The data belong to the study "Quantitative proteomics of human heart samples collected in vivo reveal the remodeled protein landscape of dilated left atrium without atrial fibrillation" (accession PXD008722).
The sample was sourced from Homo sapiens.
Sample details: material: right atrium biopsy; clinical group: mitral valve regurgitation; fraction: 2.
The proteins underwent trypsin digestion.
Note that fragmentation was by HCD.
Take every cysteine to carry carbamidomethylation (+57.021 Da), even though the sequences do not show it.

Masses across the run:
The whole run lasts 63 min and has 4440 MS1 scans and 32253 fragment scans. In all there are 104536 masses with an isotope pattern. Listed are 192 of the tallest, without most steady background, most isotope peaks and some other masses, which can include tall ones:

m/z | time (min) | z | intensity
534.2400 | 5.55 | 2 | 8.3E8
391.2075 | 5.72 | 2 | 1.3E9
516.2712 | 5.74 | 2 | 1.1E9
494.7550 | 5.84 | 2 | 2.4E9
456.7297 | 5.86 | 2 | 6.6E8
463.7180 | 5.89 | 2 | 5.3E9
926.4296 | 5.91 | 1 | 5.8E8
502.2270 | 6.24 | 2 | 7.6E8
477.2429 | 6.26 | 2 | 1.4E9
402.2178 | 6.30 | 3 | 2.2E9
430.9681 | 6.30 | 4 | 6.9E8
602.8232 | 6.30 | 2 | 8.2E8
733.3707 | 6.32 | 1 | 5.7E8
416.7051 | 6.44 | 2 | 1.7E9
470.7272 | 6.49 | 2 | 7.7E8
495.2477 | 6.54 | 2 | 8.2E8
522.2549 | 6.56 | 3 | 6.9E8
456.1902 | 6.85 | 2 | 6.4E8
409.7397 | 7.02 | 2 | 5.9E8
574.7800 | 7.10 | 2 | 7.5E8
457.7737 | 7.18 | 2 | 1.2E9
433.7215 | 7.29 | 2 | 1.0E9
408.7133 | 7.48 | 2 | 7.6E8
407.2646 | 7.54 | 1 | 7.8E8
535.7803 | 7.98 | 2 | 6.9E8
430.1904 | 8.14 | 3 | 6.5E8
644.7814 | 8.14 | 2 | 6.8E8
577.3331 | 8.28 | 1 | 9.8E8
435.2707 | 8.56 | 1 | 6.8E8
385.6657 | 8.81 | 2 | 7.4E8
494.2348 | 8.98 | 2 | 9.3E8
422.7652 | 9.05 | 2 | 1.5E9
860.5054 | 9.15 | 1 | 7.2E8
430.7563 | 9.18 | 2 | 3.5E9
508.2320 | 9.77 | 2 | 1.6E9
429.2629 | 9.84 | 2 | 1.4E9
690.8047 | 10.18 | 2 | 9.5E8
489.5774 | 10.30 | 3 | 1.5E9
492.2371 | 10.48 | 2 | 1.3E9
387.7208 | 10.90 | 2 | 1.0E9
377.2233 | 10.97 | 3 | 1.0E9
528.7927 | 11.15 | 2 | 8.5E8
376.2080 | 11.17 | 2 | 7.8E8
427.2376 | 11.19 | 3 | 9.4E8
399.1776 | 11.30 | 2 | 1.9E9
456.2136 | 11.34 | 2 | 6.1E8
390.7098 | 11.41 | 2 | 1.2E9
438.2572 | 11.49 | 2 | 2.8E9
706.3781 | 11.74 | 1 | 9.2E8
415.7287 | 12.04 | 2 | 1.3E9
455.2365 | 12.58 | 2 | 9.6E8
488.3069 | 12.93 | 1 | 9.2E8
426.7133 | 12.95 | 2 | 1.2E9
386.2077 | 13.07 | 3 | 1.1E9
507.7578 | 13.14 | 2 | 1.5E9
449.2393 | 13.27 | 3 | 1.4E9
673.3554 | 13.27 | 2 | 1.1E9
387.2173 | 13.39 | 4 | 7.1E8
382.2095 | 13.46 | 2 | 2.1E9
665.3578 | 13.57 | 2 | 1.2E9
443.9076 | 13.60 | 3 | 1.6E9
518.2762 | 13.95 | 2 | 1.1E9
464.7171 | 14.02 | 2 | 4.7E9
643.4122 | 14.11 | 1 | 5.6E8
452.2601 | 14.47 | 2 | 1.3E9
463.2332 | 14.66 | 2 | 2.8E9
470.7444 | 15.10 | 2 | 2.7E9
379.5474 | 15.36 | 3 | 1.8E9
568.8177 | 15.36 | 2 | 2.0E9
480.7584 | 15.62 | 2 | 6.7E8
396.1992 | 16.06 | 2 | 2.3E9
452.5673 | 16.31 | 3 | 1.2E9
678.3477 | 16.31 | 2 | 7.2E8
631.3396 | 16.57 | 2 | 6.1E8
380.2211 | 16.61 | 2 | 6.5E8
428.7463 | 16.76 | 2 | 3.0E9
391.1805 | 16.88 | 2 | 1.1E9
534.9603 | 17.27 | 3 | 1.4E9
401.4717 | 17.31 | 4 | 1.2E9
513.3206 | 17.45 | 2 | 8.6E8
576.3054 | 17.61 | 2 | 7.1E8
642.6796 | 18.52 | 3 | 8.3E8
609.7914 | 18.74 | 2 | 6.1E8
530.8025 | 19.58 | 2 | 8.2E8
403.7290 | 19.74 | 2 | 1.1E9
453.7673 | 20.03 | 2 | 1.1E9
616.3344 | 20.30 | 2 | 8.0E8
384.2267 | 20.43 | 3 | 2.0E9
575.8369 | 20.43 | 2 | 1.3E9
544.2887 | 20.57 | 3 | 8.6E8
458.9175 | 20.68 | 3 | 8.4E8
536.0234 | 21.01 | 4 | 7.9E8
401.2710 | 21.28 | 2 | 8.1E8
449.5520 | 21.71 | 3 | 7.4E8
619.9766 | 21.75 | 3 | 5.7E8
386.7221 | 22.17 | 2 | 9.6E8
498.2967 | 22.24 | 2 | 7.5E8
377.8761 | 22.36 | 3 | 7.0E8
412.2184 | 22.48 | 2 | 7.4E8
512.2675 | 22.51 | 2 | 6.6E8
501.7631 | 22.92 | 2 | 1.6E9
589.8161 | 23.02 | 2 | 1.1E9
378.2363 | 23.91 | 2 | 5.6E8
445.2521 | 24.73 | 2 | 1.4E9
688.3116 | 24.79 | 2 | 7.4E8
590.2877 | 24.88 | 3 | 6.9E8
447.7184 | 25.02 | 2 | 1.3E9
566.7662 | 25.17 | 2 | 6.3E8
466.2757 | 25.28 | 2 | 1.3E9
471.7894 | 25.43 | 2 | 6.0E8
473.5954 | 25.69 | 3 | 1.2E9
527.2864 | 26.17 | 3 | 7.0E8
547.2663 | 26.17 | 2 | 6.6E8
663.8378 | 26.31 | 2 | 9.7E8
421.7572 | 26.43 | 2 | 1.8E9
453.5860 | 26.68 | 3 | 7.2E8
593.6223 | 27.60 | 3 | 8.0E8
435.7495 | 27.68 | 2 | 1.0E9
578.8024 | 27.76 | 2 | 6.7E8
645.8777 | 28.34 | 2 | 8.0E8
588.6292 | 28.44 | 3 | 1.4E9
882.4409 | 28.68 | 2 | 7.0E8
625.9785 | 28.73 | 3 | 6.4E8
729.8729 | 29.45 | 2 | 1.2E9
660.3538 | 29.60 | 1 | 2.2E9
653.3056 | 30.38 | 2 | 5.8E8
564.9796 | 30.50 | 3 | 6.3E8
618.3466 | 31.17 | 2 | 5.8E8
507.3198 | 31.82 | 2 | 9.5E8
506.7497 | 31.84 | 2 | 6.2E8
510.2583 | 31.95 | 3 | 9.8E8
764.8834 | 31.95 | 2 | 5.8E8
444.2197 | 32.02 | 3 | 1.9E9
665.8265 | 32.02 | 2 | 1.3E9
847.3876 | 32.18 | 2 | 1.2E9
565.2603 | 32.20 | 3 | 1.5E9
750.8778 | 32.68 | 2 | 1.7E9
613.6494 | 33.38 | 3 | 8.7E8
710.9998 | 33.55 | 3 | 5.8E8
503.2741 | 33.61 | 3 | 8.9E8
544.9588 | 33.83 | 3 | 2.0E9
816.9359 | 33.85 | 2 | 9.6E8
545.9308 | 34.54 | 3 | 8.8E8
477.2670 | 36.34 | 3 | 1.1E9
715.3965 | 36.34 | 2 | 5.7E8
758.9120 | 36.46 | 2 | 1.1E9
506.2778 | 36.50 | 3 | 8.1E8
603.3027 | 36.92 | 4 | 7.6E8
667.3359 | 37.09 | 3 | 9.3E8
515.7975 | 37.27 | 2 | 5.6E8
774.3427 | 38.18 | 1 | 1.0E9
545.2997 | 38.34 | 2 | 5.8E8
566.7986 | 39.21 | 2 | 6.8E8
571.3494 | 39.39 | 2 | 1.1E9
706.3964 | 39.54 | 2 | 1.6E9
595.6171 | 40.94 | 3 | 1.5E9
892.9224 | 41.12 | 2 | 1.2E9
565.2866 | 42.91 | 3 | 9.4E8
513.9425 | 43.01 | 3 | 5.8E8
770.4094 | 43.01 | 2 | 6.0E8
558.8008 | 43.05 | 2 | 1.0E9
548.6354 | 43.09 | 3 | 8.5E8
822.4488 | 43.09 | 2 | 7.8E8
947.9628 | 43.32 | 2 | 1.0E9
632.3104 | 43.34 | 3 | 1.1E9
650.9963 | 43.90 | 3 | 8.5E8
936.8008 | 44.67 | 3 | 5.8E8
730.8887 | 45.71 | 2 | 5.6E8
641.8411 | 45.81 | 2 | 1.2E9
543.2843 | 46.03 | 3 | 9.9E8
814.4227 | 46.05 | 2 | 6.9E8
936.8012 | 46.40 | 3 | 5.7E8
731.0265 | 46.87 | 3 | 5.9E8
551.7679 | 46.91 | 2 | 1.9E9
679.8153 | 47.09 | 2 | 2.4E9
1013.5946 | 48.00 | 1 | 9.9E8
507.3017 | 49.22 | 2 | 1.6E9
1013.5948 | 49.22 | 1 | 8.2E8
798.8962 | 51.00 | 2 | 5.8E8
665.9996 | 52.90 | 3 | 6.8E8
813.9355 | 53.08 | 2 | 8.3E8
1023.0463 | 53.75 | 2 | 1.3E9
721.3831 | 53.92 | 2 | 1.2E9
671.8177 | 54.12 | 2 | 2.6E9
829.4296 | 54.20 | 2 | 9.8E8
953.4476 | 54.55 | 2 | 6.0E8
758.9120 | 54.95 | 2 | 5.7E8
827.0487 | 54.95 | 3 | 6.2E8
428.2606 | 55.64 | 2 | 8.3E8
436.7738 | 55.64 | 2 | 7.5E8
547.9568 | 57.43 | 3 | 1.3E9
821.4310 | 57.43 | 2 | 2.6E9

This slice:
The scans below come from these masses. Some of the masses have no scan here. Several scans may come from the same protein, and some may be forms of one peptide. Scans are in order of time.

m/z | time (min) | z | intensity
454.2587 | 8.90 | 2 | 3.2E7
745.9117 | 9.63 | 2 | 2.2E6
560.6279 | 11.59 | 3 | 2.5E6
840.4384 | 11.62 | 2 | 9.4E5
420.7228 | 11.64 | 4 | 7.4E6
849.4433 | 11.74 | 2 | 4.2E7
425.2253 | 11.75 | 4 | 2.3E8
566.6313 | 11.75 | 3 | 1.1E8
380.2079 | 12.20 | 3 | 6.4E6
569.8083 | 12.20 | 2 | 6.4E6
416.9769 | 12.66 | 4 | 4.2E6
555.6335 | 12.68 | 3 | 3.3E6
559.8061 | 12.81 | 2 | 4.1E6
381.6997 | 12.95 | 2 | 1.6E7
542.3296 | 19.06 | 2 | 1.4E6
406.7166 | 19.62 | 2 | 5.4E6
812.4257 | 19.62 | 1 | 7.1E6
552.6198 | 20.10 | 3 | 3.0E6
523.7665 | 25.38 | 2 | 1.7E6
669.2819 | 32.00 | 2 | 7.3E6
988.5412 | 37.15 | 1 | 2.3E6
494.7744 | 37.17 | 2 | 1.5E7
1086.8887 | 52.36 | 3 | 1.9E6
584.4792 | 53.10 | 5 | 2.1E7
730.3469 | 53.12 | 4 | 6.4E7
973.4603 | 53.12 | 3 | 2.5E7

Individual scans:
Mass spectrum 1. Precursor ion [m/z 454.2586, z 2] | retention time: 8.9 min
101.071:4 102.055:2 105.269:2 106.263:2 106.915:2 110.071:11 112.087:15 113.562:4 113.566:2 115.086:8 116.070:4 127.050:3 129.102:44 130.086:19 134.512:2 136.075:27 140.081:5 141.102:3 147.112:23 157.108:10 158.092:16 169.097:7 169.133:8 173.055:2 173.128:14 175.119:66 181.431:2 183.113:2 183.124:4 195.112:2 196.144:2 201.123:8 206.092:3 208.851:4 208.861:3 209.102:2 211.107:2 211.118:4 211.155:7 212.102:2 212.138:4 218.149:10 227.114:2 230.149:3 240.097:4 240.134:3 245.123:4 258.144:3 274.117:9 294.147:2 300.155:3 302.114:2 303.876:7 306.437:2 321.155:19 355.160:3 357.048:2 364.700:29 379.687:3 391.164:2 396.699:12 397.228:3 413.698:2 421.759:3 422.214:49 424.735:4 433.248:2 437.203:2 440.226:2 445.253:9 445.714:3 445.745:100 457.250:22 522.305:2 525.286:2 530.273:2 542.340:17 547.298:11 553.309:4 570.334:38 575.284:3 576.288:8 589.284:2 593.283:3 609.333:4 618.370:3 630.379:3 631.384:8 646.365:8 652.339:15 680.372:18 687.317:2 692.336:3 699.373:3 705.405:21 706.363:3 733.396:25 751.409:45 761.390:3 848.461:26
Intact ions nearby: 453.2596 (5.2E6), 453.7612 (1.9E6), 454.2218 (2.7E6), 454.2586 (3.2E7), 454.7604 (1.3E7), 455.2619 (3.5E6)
Peaks accounted for: 175.12 (y1), 522.31 (y4), 609.33 (y5), 680.37 (y6), 751.41 (y7), 457.25 (b5), 570.33 (b6), 733.40 (b7), 157.11 (y1-H2O), 158.09 (y1-NH3), 321.16 (y2-NH3), 211.12 (b2-NH3), 440.23 (b5-NH3), 553.31 (b6-NH3), 542.34 (a6), 705.41 (a7), 445.25 (p-H2O²⁺), 445.75 (p-NH3²⁺), 112.09 (imm R-NH3), 136.08 (imm Y)
Proposed peptide: RAASAIYR
ID confidence: 99%
Could also be: nothing close
Source protein: a variant or close relative of RNA-binding protein Raly (RALY, Q9UKM9)

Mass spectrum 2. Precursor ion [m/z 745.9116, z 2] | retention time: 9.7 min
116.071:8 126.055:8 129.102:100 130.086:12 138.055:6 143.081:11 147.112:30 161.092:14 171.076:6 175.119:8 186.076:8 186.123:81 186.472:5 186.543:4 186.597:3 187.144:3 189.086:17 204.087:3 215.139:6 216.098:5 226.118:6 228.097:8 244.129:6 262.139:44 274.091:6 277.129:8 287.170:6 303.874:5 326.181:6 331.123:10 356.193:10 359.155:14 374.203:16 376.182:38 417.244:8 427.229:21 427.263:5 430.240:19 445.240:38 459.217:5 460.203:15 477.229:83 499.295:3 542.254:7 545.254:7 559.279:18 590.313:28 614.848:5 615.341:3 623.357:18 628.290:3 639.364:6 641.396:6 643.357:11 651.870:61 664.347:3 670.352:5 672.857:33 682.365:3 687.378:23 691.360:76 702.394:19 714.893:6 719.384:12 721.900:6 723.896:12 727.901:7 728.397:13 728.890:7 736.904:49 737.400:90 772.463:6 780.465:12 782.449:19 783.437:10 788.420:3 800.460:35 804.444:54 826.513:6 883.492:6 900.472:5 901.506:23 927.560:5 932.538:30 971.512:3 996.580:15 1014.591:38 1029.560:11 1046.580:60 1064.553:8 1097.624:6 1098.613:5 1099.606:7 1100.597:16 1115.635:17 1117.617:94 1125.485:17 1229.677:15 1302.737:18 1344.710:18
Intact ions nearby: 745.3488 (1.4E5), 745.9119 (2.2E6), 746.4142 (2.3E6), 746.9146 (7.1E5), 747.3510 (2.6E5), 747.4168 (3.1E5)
Peaks accounted for: 147.11 (y1), 262.14 (y2), 376.18 (y3), 477.23 (y4), 590.31 (y5), 691.36 (y6), 804.44 (y7), 932.54 (y8), 1046.58 (y9), 1117.62 (y10), 623.36 (y11²⁺), 1302.74 (y12), 651.87 (y12²⁺), 702.39 (y13²⁺), 189.09 (b2), 374.20 (b4), 445.24 (b5), 559.28 (b6), 687.38 (b7), 800.46 (b8), 901.51 (b9), 1014.59 (b10), 1115.64 (b11), 1229.68 (b12), 615.34 (b12²⁺), 1344.71 (b13), 672.86 (b13²⁺), 129.10 (y1-H2O), 130.09 (y1-NH3), 244.13 (y2-H2O), 359.16 (y3-NH3), 459.22 (y4-H2O), 460.20 (y4-NH3), 1029.56 (y9-NH3), 1099.61 (y10-H2O), 1100.60 (y10-NH3), 614.85 (y11-NH3²⁺), 643.36 (y12-NH3²⁺), 171.08 (b2-H2O), 228.10 (b3-H2O), 356.19 (b4-H2O), 427.23 (b5-H2O), 542.25 (b6-NH3), 670.35 (b7-NH3), 782.45 (b8-H2O), 783.44 (b8-NH3), 883.49 (b9-H2O), 996.58 (b10-H2O), 1097.62 (b11-H2O), 1098.61 (b11-NH3), 664.35 (b13-NH3²⁺), 161.09 (a2), 417.24 (a5), 772.46 (a8), 736.90 (p-H2O²⁺), 737.40 (p-NH3²⁺), 186.12 (int GK), 187.14 (int IT-CO), 215.14 (int IT), 216.10 (int TN), 287.17 (int TGK), 331.12 (int TND), 427.26 (int ANKI)
Proposed peptide: STGKANKITITNDK
ID confidence: 99%
Could also be: nothing close
Source protein: Heat shock 70 kDa protein 1A (HSPA1A, P0DMV8) (or a close relative)

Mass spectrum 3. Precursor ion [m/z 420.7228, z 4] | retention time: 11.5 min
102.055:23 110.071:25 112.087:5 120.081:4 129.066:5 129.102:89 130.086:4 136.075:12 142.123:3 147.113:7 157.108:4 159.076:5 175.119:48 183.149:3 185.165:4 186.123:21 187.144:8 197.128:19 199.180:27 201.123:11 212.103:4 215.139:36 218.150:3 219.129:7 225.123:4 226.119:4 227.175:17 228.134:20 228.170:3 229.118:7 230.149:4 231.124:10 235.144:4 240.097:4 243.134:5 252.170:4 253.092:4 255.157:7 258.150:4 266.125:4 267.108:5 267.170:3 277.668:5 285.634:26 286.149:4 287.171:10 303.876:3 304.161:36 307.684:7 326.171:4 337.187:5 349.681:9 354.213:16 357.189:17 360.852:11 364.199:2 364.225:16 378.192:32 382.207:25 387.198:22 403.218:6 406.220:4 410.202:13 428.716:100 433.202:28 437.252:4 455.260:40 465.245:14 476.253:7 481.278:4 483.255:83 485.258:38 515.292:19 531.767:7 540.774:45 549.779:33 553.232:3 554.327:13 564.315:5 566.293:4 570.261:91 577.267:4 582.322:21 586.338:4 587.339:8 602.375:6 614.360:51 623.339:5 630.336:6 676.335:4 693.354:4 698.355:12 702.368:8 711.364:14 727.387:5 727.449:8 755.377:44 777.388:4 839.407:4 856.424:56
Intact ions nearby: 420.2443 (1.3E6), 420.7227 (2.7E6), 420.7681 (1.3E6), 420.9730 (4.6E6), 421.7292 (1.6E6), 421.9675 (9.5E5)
Peaks accounted for: 175.12 (y1), 304.16 (y2), 433.20 (y3), 570.26 (y4), 285.63 (y4²⁺), 698.36 (y5), 349.68 (y5²⁺), 755.38 (y6), 378.19 (y6²⁺), 856.42 (y7), 428.72 (y7²⁺), 286.15 (y7³⁺), 485.26 (y8²⁺), 549.78 (y9²⁺), 230.15 (b2), 483.26 (b5), 582.32 (b6), 711.36 (b7), 157.11 (y1-H2O), 553.23 (y4-NH3), 476.25 (y8-H2O²⁺), 540.77 (y9-H2O²⁺), 465.25 (b5-H2O), 564.32 (b6-H2O), 693.35 (b7-H2O), 455.26 (a5), 554.33 (a6), 159.08 (int TG), 186.12 (int GK), 187.14 (int IT-CO), 197.13 (int IT-H2O), 201.12 (int VE-CO), 215.14 (int IT), 225.12 (int EI-H2O), 226.12 (int KD(-h2o)), 229.12 (int VE), 243.13 (int EI), 267.11 (int HE), 287.17 (int TGK), 382.21 (int KD(-h2o)GV), 102.06 (imm E), 110.07 (imm H), 112.09 (imm R-NH3)
Proposed peptide: TKD(-h2o)GVVEITGKHEER
ID confidence: 85%
Could also be: nothing close
Source protein: Heat shock protein beta-1 (HSPB1, P04792)

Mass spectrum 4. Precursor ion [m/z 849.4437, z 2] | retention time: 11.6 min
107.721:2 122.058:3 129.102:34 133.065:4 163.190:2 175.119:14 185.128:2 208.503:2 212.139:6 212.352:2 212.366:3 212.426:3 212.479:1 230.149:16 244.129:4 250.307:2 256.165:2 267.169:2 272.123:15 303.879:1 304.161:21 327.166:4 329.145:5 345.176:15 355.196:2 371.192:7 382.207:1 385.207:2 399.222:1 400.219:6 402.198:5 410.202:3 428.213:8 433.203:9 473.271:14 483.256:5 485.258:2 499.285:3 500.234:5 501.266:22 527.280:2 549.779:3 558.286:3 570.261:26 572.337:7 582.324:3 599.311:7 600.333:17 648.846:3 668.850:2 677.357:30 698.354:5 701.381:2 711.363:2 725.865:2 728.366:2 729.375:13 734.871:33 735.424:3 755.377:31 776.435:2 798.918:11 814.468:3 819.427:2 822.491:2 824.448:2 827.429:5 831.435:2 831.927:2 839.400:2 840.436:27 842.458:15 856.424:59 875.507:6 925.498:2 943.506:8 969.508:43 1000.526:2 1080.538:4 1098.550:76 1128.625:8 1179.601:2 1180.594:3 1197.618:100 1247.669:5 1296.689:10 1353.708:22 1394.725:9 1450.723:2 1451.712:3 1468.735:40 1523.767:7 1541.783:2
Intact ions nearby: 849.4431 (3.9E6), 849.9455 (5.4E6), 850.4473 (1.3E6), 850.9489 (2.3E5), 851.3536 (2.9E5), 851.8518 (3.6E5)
Relative to scan 3, the neutral mass is about 18.01 Da heavier. Shared peaks include scan 3's y2, y3, y4, y5, y6, y7, y8²⁺ and y9²⁺. Shifted by that mass: that scan's b5 to 501.27, b6 to 600.33, b7 to 729.38.
Peaks accounted for: 175.12 (y1), 304.16 (y2), 433.20 (y3), 570.26 (y4), 698.35 (y5), 755.38 (y6), 856.42 (y7), 969.51 (y8), 485.26 (y8²⁺), 1098.55 (y9), 549.78 (y9²⁺), 1197.62 (y10), 599.31 (y10²⁺), 1296.69 (y11), 648.85 (y11²⁺), 1353.71 (y12), 677.36 (y12²⁺), 1468.74 (y13), 734.87 (y13²⁺), 798.92 (y14²⁺), 230.15 (b2), 345.18 (b3), 402.20 (b4), 501.27 (b5), 600.33 (b6), 729.38 (b7), 842.46 (b8), 943.51 (b9), 1000.53 (b10), 1128.63 (b11), 1394.73 (b13), 1523.77 (b14), 839.40 (y7-NH3), 1080.54 (y9-H2O), 1179.60 (y10-H2O), 1180.59 (y10-NH3), 668.85 (y12-NH3²⁺), 1450.72 (y13-H2O), 1451.71 (y13-NH3), 725.87 (y13-H2O²⁺), 212.14 (b2-H2O), 327.17 (b3-H2O), 483.26 (b5-H2O), 582.32 (b6-H2O), 711.36 (b7-H2O), 824.45 (b8-H2O), 925.50 (b9-H2O), 1247.67 (b12-H2O), 473.27 (a5), 572.34 (a6), 701.38 (a7), 814.47 (a8), 840.44 (p-H2O²⁺), 244.13 (int KD), 256.17 (int GVV), 272.12 (int DGV), 371.19 (int DGVV), 385.21 (int GVVE), 400.22 (int KDGV)
Proposed peptide: TKDGVVEITGKHEER
ID confidence: 99%
Could also be: nothing close
Source protein: Heat shock protein beta-1 (HSPB1, P04792)

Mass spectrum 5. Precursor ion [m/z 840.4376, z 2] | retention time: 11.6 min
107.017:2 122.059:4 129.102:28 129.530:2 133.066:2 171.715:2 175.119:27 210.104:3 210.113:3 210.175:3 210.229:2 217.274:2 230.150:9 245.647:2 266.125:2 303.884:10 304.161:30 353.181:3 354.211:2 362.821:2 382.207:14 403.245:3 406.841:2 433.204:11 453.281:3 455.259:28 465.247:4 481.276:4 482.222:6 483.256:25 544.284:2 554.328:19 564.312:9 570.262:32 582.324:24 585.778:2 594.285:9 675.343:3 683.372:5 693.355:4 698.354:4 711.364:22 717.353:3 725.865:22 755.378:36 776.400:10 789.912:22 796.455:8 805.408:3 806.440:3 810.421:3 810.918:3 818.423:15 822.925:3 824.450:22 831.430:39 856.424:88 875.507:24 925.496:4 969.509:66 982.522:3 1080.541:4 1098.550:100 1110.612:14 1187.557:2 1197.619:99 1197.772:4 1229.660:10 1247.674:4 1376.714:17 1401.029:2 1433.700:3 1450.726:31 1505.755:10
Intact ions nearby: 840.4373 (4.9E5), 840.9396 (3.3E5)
The same neutral mass as scan 3, at another charge and at about the same time. Shared peaks include scan 3's b7, y1, y2, y3, y4, y5, y6 and y7.
Peaks accounted for: 175.12 (y1), 304.16 (y2), 433.20 (y3), 570.26 (y4), 698.35 (y5), 755.38 (y6), 856.42 (y7), 969.51 (y8), 1098.55 (y9), 1197.62 (y10), 1450.73 (y13), 725.87 (y13²⁺), 789.91 (y14²⁺), 230.15 (b2), 483.26 (b5), 582.32 (b6), 711.36 (b7), 824.45 (b8), 925.50 (b9), 982.52 (b10), 1110.61 (b11), 1247.67 (b12), 1376.71 (b13), 1505.76 (b14), 1080.54 (y9-H2O), 1433.70 (y13-NH3), 717.35 (y13-NH3²⁺), 465.25 (b5-H2O), 564.31 (b6-H2O), 693.36 (b7-H2O), 806.44 (b8-H2O), 1229.66 (b12-H2O), 455.26 (a5), 554.33 (a6), 683.37 (a7), 796.46 (a8), 831.43 (p-H2O²⁺), 353.18 (int D(-h2o)GVV), 382.21 (int KD(-h2o)GV)
Proposed peptide: TKD(-h2o)GVVEITGKHEER
ID confidence: 85%
Could also be: nothing close
Source protein: Heat shock protein beta-1 (HSPB1, P04792)

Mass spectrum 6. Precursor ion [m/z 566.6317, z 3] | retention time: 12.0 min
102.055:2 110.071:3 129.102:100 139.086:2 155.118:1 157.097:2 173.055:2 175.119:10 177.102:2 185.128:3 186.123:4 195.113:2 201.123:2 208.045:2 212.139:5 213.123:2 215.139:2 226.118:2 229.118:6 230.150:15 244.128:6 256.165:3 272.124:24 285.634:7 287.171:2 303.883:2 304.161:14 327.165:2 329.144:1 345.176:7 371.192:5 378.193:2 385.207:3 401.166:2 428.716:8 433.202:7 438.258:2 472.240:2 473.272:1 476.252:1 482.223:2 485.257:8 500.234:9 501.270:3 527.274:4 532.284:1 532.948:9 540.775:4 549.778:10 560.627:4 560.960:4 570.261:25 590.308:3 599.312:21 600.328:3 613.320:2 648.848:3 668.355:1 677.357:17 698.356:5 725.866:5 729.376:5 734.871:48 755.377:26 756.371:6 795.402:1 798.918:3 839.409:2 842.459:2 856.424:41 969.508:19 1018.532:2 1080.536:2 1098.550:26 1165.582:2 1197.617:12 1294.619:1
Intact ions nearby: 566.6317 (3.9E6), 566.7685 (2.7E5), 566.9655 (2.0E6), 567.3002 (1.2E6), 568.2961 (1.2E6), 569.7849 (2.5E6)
Same neutral mass as scan 4, in a different charge state and at about the same time. Shared peaks include that scan's y9, y9²⁺, y10, y10²⁺, y11²⁺, y12²⁺, y13²⁺ and y14²⁺.
Peaks accounted for: 175.12 (y1), 304.16 (y2), 433.20 (y3), 570.26 (y4), 285.63 (y4²⁺), 698.36 (y5), 755.38 (y6), 378.19 (y6²⁺), 856.42 (y7), 428.72 (y7²⁺), 969.51 (y8), 485.26 (y8²⁺), 1098.55 (y9), 549.78 (y9²⁺), 1197.62 (y10), 599.31 (y10²⁺), 648.85 (y11²⁺), 677.36 (y12²⁺), 734.87 (y13²⁺), 798.92 (y14²⁺), 532.95 (y14³⁺), 230.15 (b2), 345.18 (b3), 501.27 (b5), 600.33 (b6), 729.38 (b7), 842.46 (b8), 476.25 (y8-H2O²⁺), 1080.54 (y9-H2O), 540.78 (y9-H2O²⁺), 590.31 (y10-H2O²⁺), 668.36 (y12-H2O²⁺), 725.87 (y13-H2O²⁺), 212.14 (b2-H2O), 213.12 (b2-NH3), 327.17 (b3-H2O), 473.27 (a5), 560.63 (p-H2O³⁺), 560.96 (p-NH3³⁺), 129.10 (int GV-CO), 157.10 (int GV), 173.06 (int DG), 186.12 (int GK), 201.12 (int VE-CO), 215.14 (int IT), 229.12 (int VE), 244.13 (int KD), 256.17 (int GVV), 272.12 (int DGV), 287.17 (int TGK), 371.19 (int DGVV), 385.21 (int GVVE), 102.06 (imm E), 110.07 (imm H)
Proposed peptide: TKDGVVEITGKHEER
ID confidence: 99%
Could also be: nothing close
Source protein: Heat shock protein beta-1 (HSPB1, P04792)

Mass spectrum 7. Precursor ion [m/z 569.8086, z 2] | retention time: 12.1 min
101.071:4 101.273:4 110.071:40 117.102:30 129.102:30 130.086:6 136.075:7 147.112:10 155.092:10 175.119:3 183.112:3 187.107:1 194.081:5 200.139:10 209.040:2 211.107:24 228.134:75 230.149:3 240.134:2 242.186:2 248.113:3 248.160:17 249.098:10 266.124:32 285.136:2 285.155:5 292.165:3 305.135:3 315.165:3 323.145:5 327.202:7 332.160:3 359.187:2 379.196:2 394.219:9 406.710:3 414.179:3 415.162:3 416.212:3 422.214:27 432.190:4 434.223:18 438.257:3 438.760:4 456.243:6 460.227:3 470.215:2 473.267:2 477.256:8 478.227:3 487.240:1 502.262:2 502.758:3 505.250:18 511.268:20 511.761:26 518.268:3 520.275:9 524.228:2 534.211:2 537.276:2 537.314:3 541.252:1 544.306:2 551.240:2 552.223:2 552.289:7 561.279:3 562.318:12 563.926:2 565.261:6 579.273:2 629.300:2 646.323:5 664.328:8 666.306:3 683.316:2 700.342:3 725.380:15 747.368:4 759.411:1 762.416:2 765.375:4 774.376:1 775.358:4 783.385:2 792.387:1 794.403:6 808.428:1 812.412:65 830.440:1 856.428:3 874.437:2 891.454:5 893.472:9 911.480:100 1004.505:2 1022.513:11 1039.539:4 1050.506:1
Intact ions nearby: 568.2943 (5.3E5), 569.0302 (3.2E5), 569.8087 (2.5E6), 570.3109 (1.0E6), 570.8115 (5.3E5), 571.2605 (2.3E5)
Peaks accounted for: 147.11 (y1), 248.16 (y2), 434.22 (y4), 562.32 (y5), 725.38 (y6), 812.41 (y7), 406.71 (y7²⁺), 911.48 (y8), 456.24 (y8²⁺), 1039.54 (y9), 520.28 (y9²⁺), 228.13 (b2), 327.20 (b3), 762.42 (b7), 891.45 (b8), 129.10 (y1-H2O), 130.09 (y1-NH3), 230.15 (y2-H2O), 416.21 (y4-H2O), 544.31 (y5-H2O), 794.40 (y7-H2O), 893.47 (y8-H2O), 1022.51 (y9-NH3), 511.27 (y9-H2O²⁺), 511.76 (y9-NH3²⁺), 211.11 (b2-NH3), 200.14 (a2), 187.11 (int VS), 292.17 (int YK), 315.17 (int QVS), 379.20 (int SYK), 478.23 (int QVSY), 101.07 (imm Q), 136.08 (imm Y)
Proposed peptide: VQVSYKGETK
ID confidence: 99%
Could also be: nothing close
Source protein: Heat shock 70 kDa protein 1A (HSPA1A, P0DMV8)

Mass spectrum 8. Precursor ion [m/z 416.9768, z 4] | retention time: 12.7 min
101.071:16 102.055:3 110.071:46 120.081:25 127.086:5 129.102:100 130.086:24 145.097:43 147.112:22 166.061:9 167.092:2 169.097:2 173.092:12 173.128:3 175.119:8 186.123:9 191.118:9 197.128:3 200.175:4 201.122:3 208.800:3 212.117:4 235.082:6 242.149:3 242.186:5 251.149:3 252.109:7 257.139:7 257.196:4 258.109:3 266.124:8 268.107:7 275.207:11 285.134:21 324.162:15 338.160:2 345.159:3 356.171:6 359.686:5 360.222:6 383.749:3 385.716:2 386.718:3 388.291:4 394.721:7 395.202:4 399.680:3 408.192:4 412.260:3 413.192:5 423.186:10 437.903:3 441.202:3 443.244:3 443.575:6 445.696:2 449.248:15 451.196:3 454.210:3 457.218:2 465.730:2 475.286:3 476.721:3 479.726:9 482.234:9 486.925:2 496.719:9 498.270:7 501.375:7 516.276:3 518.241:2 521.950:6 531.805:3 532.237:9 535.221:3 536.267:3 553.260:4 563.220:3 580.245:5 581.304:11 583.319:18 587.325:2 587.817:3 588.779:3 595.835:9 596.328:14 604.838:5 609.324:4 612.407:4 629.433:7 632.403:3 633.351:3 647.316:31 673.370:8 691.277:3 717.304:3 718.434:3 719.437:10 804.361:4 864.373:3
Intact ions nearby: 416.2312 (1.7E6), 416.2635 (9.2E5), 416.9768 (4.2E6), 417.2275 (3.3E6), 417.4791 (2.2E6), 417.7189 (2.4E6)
Peaks accounted for: 147.11 (y1), 275.21 (y2), 388.29 (y3), 501.38 (y4), 629.43 (y5), 383.75 (y6²⁺), 412.26 (y7²⁺), 604.84 (y10²⁺), 673.37 (y11²⁺), 449.25 (y11³⁺), 498.27 (y12³⁺), 521.95 (y13³⁺), 173.09 (b2), 457.22 (b4), 129.10 (y1-H2O), 130.09 (y1-NH3), 257.20 (y2-H2O), 612.41 (y5-NH3), 531.81 (y9-H2O²⁺), 595.84 (y10-H2O²⁺), 596.33 (y10-NH3²⁺), 441.20 (b8-H2O²⁺), 145.10 (a2), 356.17 (int AFH), 413.19 (int FHQ), 101.07 (imm Q), 102.06 (imm E), 110.07 (imm H), 120.08 (imm F)
Proposed peptide: TAFHQEQGHQLLKK
ID confidence: 99%
Could also be: nothing close
Source protein: Thiopurine S-methyltransferase (TPMT, P51580)

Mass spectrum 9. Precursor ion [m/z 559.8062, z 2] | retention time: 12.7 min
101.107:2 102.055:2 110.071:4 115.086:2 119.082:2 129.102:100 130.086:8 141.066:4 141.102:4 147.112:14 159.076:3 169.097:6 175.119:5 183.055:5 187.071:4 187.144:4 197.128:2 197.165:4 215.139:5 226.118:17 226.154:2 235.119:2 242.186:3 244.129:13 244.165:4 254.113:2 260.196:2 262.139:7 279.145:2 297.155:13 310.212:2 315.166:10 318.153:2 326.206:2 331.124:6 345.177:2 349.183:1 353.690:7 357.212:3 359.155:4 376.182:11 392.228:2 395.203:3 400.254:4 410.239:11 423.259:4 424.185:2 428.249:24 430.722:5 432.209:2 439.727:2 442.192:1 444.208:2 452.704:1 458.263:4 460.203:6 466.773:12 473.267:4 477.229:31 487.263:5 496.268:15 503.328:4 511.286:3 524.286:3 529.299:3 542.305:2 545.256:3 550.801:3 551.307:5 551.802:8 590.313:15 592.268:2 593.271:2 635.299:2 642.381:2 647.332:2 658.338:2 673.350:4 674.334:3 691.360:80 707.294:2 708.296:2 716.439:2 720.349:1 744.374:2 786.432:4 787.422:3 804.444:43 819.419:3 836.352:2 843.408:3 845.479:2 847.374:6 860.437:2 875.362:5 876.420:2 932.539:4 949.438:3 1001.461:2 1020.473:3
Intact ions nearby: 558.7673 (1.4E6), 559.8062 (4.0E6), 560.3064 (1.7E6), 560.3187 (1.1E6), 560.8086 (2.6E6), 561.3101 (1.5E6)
Compared with scan 2, this peptide measures about 372.21 Da lighter. Recurring here: scan 2's y1, y2, y3, y4, y5, y6, y7 and y8. Moved by the same mass: that scan's b6 to 187.07 (b2 here), b7 to 315.17 (b3 here), b8 to 428.25 (b4 here), b9 to 529.30 (b5 here), b10 to 642.38 (b6 here).
Peaks accounted for: 147.11 (y1), 262.14 (y2), 376.18 (y3), 477.23 (y4), 590.31 (y5), 691.36 (y6), 804.44 (y7), 932.54 (y8), 466.77 (y8²⁺), 524.29 (y9²⁺), 187.07 (b2), 315.17 (b3), 428.25 (b4), 529.30 (b5), 642.38 (b6), 129.10 (y1-H2O), 130.09 (y1-NH3), 244.13 (y2-H2O), 359.16 (y3-NH3), 460.20 (y4-NH3), 673.35 (y6-H2O), 674.33 (y6-NH3), 786.43 (y7-H2O), 787.42 (y7-NH3), 458.26 (y8-NH3²⁺), 297.16 (b3-H2O), 410.24 (b4-H2O), 511.29 (b5-H2O), 159.08 (a2), 400.25 (a4), 550.80 (p-H2O²⁺), 187.14 (int IT-CO), 197.13 (int IT-H2O), 215.14 (int IT), 242.19 (int KI), 331.12 (int TND), 357.21 (int N(deam)KI), 444.21 (int ITND), 101.11 (imm K)
Proposed peptide: AN(deam)KITITNDK
ID confidence: 99%
Could also be: nothing close
Source protein: Heat shock 70 kDa protein 1A (HSPA1A, P0DMV8) (or a close relative)

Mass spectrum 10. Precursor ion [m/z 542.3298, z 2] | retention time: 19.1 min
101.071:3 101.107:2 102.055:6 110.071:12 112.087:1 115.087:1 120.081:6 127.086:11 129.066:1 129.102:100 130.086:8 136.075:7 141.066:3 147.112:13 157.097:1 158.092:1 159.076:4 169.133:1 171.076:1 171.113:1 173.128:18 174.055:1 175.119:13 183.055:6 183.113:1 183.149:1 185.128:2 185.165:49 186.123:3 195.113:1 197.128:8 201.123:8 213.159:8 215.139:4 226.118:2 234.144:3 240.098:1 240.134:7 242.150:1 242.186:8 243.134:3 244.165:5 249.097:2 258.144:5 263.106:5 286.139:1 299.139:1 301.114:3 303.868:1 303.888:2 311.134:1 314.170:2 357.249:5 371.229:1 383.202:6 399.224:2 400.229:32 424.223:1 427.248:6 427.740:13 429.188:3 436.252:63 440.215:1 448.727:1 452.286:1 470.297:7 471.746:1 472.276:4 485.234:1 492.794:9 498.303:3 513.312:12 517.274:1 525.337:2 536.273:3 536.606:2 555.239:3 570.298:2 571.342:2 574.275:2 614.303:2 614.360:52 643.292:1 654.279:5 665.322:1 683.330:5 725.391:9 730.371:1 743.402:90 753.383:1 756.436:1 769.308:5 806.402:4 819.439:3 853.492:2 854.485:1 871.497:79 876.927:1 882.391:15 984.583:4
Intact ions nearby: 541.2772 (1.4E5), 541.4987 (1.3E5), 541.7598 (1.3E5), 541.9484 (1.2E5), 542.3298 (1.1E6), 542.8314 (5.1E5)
Peaks accounted for: 175.12 (y1), 400.23 (y4), 513.31 (y5), 614.36 (y6), 743.40 (y7), 871.50 (y8), 436.25 (y8²⁺), 984.58 (y9), 492.79 (y9²⁺), 213.16 (b2), 470.30 (b4), 571.34 (b5), 158.09 (y1-NH3), 383.20 (y4-NH3), 725.39 (y7-H2O), 853.49 (y8-H2O), 427.25 (y8-H2O²⁺), 427.74 (y8-NH3²⁺), 452.29 (b4-H2O), 185.17 (a2), 101.07 (int GA-CO), 129.07 (int GA), 197.13 (int TL-H2O), 215.14 (int TL), 226.12 (int PGA), 240.13 (int KE-H2O), 242.19 (int IK), 258.14 (int KE), 371.23 (int IKE), 472.28 (int IKET), 101.11 (imm K), 102.06 (imm E), 112.09 (imm R-NH3)
Proposed peptide: VIKETLPGAR
ID confidence: 99%
Could also be: nothing close
Source protein: Methionine synthase (MTR, Q99707)

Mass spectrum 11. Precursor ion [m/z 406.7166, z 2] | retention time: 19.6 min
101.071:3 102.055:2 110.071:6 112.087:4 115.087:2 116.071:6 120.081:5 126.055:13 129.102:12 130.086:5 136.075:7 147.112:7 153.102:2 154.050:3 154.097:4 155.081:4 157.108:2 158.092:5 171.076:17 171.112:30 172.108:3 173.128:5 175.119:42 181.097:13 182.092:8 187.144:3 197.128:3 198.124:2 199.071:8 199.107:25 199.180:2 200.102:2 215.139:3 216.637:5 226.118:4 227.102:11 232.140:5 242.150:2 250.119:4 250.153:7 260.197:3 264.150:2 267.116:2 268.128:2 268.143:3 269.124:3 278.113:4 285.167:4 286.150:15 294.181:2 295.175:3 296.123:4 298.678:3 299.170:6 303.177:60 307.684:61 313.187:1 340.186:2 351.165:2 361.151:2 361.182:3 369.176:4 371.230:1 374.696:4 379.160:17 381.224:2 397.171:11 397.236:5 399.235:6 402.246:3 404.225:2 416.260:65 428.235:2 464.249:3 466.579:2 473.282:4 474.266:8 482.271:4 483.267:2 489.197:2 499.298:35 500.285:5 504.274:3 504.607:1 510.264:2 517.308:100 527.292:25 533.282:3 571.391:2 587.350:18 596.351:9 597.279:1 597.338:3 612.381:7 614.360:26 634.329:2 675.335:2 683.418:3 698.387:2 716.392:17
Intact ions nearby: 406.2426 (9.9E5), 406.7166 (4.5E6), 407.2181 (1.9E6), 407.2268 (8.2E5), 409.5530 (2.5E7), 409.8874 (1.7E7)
Peaks accounted for: 175.12 (y1), 303.18 (y2), 416.26 (y3), 517.31 (y4), 614.36 (y5), 307.68 (y5²⁺), 199.07 (b2), 296.12 (b3), 397.17 (b4), 157.11 (y1-H2O), 158.09 (y1-NH3), 285.17 (y2-H2O), 286.15 (y2-NH3), 399.24 (y3-NH3), 499.30 (y4-H2O), 500.29 (y4-NH3), 250.15 (y4-H2O²⁺), 596.35 (y5-H2O), 597.34 (y5-NH3), 298.68 (y5-H2O²⁺), 299.17 (y5-NH3²⁺), 278.11 (b3-H2O), 379.16 (b4-H2O), 171.08 (a2), 268.13 (a3), 369.18 (a4), 171.11 (int PT-CO), 181.10 (int PT-H2O), 187.14 (int TL-CO), 197.13 (int TL-H2O), 199.11 (int PT), 215.14 (int TL), 242.15 (int LQ), 101.07 (imm Q), 112.09 (imm R-NH3)
Proposed peptide: (pyro)-QSPTLQR
ID confidence: 99%
Could also be: nothing close
Source protein: Ubiquitin carboxyl-terminal hydrolase 14 (USP14, P54578)

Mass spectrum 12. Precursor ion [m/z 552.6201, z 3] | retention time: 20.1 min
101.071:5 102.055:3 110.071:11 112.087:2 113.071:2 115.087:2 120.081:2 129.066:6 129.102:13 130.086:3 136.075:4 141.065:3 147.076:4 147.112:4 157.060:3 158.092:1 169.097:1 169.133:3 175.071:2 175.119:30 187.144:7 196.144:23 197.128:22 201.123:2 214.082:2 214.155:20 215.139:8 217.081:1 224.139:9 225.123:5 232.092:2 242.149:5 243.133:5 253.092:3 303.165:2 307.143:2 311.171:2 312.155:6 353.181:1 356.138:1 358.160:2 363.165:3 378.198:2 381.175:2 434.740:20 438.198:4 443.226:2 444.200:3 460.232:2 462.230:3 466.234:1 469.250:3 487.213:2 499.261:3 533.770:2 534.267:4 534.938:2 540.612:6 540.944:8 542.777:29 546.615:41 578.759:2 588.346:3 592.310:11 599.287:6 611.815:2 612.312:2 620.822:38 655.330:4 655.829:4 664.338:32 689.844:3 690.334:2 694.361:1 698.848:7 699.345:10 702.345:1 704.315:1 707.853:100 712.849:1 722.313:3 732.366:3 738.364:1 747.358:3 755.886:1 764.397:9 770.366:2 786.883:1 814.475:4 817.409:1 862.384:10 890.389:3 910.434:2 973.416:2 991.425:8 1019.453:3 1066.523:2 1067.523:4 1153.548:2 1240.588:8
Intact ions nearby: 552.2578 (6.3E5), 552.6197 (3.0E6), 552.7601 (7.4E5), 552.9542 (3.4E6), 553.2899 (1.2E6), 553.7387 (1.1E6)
Peaks accounted for: 175.12 (y1), 462.23 (y4), 599.29 (y5), 378.20 (y6²⁺), 434.74 (y7²⁺), 499.26 (y8²⁺), 542.78 (y9²⁺), 592.31 (y10²⁺), 620.82 (y11²⁺), 664.34 (y12²⁺), 443.23 (y12³⁺), 707.85 (y13²⁺), 764.40 (y14²⁺), 242.15 (b2), 158.09 (y1-NH3), 738.36 (y6-NH3), 1067.52 (y9-NH3), 533.77 (y9-H2O²⁺), 534.27 (y9-NH3²⁺), 611.82 (y11-H2O²⁺), 612.31 (y11-NH3²⁺), 655.33 (y12-H2O²⁺), 655.83 (y12-NH3²⁺), 698.85 (y13-H2O²⁺), 699.35 (y13-NH3²⁺), 755.89 (y14-NH3²⁺), 224.14 (b2-H2O), 225.12 (b2-NH3), 311.17 (b3-H2O), 312.16 (b3-NH3), 770.37 (b8-H2O), 732.37 (b14-H2O²⁺), 101.07 (a1), 214.16 (a2), 546.62 (p-H2O³⁺), 147.08 (int SS-CO), 157.06 (int SS-H2O), 175.07 (int SS), 201.12 (int LS), 214.08 (int SSG-H2O), 215.14 (int EI-CO), 217.08 (int SE), 232.09 (int SSG), 243.13 (int EI), 102.06 (imm E), 110.07 (imm H), 112.09 (imm R-NH3)
Proposed peptide: QLSSGVSEIRHTADR
ID confidence: 99%
Could also be: nothing close
Source protein: Heat shock protein beta-1 (HSPB1, P04792)

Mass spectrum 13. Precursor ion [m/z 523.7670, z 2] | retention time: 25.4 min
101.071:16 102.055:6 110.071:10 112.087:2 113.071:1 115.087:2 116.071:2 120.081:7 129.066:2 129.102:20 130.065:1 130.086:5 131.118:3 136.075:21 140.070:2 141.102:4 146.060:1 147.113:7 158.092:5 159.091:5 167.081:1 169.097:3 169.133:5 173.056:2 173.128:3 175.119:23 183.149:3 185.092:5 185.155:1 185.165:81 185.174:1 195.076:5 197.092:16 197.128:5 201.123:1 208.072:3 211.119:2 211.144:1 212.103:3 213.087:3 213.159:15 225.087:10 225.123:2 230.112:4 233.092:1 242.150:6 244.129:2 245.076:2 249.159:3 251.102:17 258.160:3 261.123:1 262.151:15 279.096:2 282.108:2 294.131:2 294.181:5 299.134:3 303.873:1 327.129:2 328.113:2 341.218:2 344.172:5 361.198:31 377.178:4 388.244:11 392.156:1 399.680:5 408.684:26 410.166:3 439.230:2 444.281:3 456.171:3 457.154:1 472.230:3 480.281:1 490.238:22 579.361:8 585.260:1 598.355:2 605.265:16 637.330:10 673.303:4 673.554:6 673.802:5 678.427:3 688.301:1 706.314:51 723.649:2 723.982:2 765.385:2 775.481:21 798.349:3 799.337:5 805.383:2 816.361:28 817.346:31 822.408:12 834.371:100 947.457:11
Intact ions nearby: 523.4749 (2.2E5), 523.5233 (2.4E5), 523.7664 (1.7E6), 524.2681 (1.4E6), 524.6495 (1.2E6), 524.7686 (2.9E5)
Peaks accounted for: 175.12 (y1), 361.20 (y2), 490.24 (y3), 605.27 (y4), 706.31 (y5), 834.37 (y6), 947.46 (y7), 213.16 (b2), 341.22 (b3), 158.09 (y1-NH3), 344.17 (y2-NH3), 472.23 (y3-H2O), 294.13 (y4-H2O²⁺), 688.30 (y5-H2O), 816.36 (y6-H2O), 817.35 (y6-NH3), 408.68 (y6-H2O²⁺), 185.17 (a2), 212.10 (int QT-H2O), 230.11 (int QT), 242.15 (int IQ), 245.08 (int DE), 101.07 (imm Q), 102.06 (imm E), 112.09 (imm R-NH3), 159.09 (imm W)
Proposed peptide: VIQTDEWR
ID confidence: 99%
Could also be: nothing close
Source protein: Methionine synthase (MTR, Q99707)

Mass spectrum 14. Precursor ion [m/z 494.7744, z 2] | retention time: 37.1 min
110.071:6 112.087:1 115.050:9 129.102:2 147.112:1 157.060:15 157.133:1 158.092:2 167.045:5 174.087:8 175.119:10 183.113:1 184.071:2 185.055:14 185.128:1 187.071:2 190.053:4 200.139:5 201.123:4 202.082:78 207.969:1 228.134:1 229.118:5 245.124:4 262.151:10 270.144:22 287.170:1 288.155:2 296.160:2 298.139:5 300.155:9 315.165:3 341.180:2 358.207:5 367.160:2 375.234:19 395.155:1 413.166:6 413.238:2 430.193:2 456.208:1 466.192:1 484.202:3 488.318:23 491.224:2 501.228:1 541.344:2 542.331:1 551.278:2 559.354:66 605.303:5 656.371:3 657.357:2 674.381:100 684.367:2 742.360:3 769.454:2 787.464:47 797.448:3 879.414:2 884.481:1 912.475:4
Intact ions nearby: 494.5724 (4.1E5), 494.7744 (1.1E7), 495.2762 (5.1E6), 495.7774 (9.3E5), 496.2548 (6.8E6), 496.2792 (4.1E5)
Peaks accounted for: 175.12 (y1), 262.15 (y2), 375.23 (y3), 488.32 (y4), 559.35 (y5), 674.38 (y6), 787.46 (y7), 202.08 (b2), 315.17 (b3), 430.19 (b4), 501.23 (b5), 158.09 (y1-NH3), 245.12 (y2-NH3), 358.21 (y3-NH3), 541.34 (y5-H2O), 542.33 (y5-NH3), 656.37 (y6-H2O), 657.36 (y6-NH3), 769.45 (y7-H2O), 884.48 (y8-NH3), 184.07 (b2-H2O), 185.06 (b2-NH3), 298.14 (b3-NH3), 413.17 (b4-NH3), 484.20 (b5-NH3), 174.09 (a2), 287.17 (a3), 157.13 (int AL-CO), 183.11 (int LS-H2O), 185.13 (int AL), 187.07 (int DA), 200.14 (int NI-CO), 201.12 (int LS), 228.13 (int NI), 229.12 (int ID), 300.16 (int IDA), 413.24 (int IDAL), 112.09 (imm R-NH3)
Proposed peptide: SNIDALLSR
ID confidence: 99%
Could also be: nothing close
Source protein: RNA-binding protein Raly (RALY, Q9UKM9)

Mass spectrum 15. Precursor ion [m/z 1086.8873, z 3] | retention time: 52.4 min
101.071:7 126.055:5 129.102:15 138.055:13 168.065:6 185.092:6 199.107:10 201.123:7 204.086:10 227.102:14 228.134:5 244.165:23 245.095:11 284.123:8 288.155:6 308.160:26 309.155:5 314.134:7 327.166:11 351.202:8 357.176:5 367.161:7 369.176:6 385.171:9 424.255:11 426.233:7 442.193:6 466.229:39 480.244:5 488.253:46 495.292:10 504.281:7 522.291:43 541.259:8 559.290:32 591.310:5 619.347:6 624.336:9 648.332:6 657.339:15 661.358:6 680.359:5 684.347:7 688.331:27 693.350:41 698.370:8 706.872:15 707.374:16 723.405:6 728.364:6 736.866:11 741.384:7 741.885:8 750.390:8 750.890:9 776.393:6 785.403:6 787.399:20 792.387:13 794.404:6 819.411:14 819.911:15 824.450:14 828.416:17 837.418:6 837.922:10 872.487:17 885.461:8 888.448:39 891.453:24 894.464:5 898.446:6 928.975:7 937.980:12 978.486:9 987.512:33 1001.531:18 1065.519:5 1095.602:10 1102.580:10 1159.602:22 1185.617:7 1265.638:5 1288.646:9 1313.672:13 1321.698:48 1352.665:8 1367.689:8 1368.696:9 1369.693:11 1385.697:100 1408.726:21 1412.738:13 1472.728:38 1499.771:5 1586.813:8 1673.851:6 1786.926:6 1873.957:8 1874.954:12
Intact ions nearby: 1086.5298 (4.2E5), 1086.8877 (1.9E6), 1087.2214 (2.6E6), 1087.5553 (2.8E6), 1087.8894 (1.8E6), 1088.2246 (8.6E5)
Peaks accounted for: no ion series assigned
Proposed peptide: unidentified

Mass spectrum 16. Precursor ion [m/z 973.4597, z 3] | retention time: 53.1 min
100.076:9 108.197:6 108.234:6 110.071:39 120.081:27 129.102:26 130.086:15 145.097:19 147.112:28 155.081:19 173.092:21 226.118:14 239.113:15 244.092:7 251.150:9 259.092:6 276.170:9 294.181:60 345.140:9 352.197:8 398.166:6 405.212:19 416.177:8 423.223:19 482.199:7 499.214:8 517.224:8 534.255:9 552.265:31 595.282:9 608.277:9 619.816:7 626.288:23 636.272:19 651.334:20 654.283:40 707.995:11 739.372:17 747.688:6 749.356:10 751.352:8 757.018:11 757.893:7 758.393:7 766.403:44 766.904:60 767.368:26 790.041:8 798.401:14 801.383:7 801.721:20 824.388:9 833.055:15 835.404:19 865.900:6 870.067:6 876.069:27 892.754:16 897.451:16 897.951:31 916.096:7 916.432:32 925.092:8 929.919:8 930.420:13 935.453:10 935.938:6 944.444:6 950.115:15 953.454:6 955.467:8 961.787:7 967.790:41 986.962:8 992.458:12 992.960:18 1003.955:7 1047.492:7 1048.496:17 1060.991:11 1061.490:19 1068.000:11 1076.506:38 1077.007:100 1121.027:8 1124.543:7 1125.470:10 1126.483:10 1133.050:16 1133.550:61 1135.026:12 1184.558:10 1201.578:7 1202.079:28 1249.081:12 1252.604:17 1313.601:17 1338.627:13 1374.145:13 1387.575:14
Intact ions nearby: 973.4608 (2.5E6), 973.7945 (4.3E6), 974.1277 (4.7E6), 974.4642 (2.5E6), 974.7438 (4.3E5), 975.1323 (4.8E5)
Peaks accounted for: 147.11 (y1), 294.18 (y2), 423.22 (y3), 552.27 (y4), 651.33 (y5), 798.40 (y6), 935.45 (y7), 766.40 (y12²⁺), 897.45 (y14²⁺), 1076.51 (y18²⁺), 1133.05 (y19²⁺), 1201.58 (y20²⁺), 916.10 (y24³⁺), 173.09 (b2), 416.18 (b5), 517.22 (b6), 654.28 (b7), 767.37 (b8), 824.39 (b9), 1125.47 (b12), 1387.58 (b14), 992.46 (b19²⁺), 1060.99 (b20²⁺), 129.10 (y1-H2O), 130.09 (y1-NH3), 276.17 (y2-H2O), 405.21 (y3-H2O), 534.26 (y4-H2O), 757.89 (y12-NH3²⁺), 1068.00 (y18-NH3²⁺), 1124.54 (y19-NH3²⁺), 155.08 (b2-H2O), 226.12 (b3-H2O), 398.17 (b5-H2O), 499.21 (b6-H2O), 636.27 (b7-H2O), 749.36 (b8-H2O), 145.10 (a2), 626.29 (a7), 739.37 (a8), 967.79 (p-NH3³⁺), 239.11 (int TH), 244.09 (int AGD), 251.15 (int HL), 259.09 (int EE), 345.14 (int TAGD), 352.20 (int THL), 110.07 (imm H), 120.08 (imm F), 758.39 (y12-NH3²⁺ M+1), 766.90 (y12²⁺ M+1), 897.95 (y14²⁺ M+1), 992.96 (b19²⁺ M+1), 1061.49 (b20²⁺ M+1), 1126.48 (b12 M+1)
Proposed peptide: ATAGDTHLGGEDFDNRLVNHFVEEFK
ID confidence: 99%
Could also be: nothing close
Source protein: Heat shock 70 kDa protein 1A (HSPA1A, P0DMV8)

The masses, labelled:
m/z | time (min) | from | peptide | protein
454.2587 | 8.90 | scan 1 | RAASAIYR | a variant or close relative of RALY
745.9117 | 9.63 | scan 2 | STGKANKITITNDK | HSPA1A (or a close relative)
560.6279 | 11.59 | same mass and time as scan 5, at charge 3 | TKD(-h2o)GVVEITGKHEER | HSPB1
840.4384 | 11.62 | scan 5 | TKD(-h2o)GVVEITGKHEER | HSPB1
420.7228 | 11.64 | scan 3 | TKD(-h2o)GVVEITGKHEER | HSPB1
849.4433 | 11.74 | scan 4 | TKDGVVEITGKHEER | HSPB1
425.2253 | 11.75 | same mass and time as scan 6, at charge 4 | TKDGVVEITGKHEER | HSPB1
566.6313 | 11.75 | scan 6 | TKDGVVEITGKHEER | HSPB1
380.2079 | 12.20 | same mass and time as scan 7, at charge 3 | VQVSYKGETK | HSPA1A
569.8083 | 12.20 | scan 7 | VQVSYKGETK | HSPA1A
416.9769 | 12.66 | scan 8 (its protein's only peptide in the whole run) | TAFHQEQGHQLLKK | TPMT (rests on one peptide)
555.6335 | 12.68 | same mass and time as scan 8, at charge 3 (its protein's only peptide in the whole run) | TAFHQEQGHQLLKK | TPMT (rests on one peptide)
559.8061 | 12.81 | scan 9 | AN(deam)KITITNDK | HSPA1A (or a close relative)
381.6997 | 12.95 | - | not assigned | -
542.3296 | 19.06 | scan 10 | VIKETLPGAR | MTR
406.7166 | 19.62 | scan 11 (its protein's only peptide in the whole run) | (pyro)-QSPTLQR | USP14 (rests on one peptide)
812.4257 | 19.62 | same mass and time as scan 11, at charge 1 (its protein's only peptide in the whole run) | (pyro)-QSPTLQR | USP14 (rests on one peptide)
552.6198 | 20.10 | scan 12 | QLSSGVSEIRHTADR | HSPB1
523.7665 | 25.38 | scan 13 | VIQTDEWR | MTR
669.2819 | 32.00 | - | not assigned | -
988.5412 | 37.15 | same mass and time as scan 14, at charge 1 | SNIDALLSR | RALY
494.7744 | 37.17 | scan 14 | SNIDALLSR | RALY
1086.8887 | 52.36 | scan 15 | not assigned | -
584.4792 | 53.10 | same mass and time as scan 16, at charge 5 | ATAGDTHLGGEDFDNRLVNHFVEEFK | HSPA1A
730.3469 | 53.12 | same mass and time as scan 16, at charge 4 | ATAGDTHLGGEDFDNRLVNHFVEEFK | HSPA1A
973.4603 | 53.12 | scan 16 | ATAGDTHLGGEDFDNRLVNHFVEEFK | HSPA1A

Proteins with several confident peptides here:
- Scans 1 and 14: 2 peptides of RNA-binding protein Raly (RALY, Q9UKM9) or of its close relatives.
- Scans 2, 7, 9 and 16: 4 peptides of Heat shock 70 kDa protein 1A (HSPA1A, P0DMV8). These scans cover residues 103-112, 221-246 and 494-507 of its 641 residues. 2 of the peptides could also come from a close relative.
- Scans 3, 4, 5, 6 and 12: 2 peptides of Heat shock protein beta-1 (HSPB1, P04792). These scans cover residues 80-94 and 113-127 of its 205 residues.
- Scans 10 and 13: 2 peptides of Methionine synthase (MTR, Q99707). These scans cover residues 563-572 and 660-667 of its 1265 residues.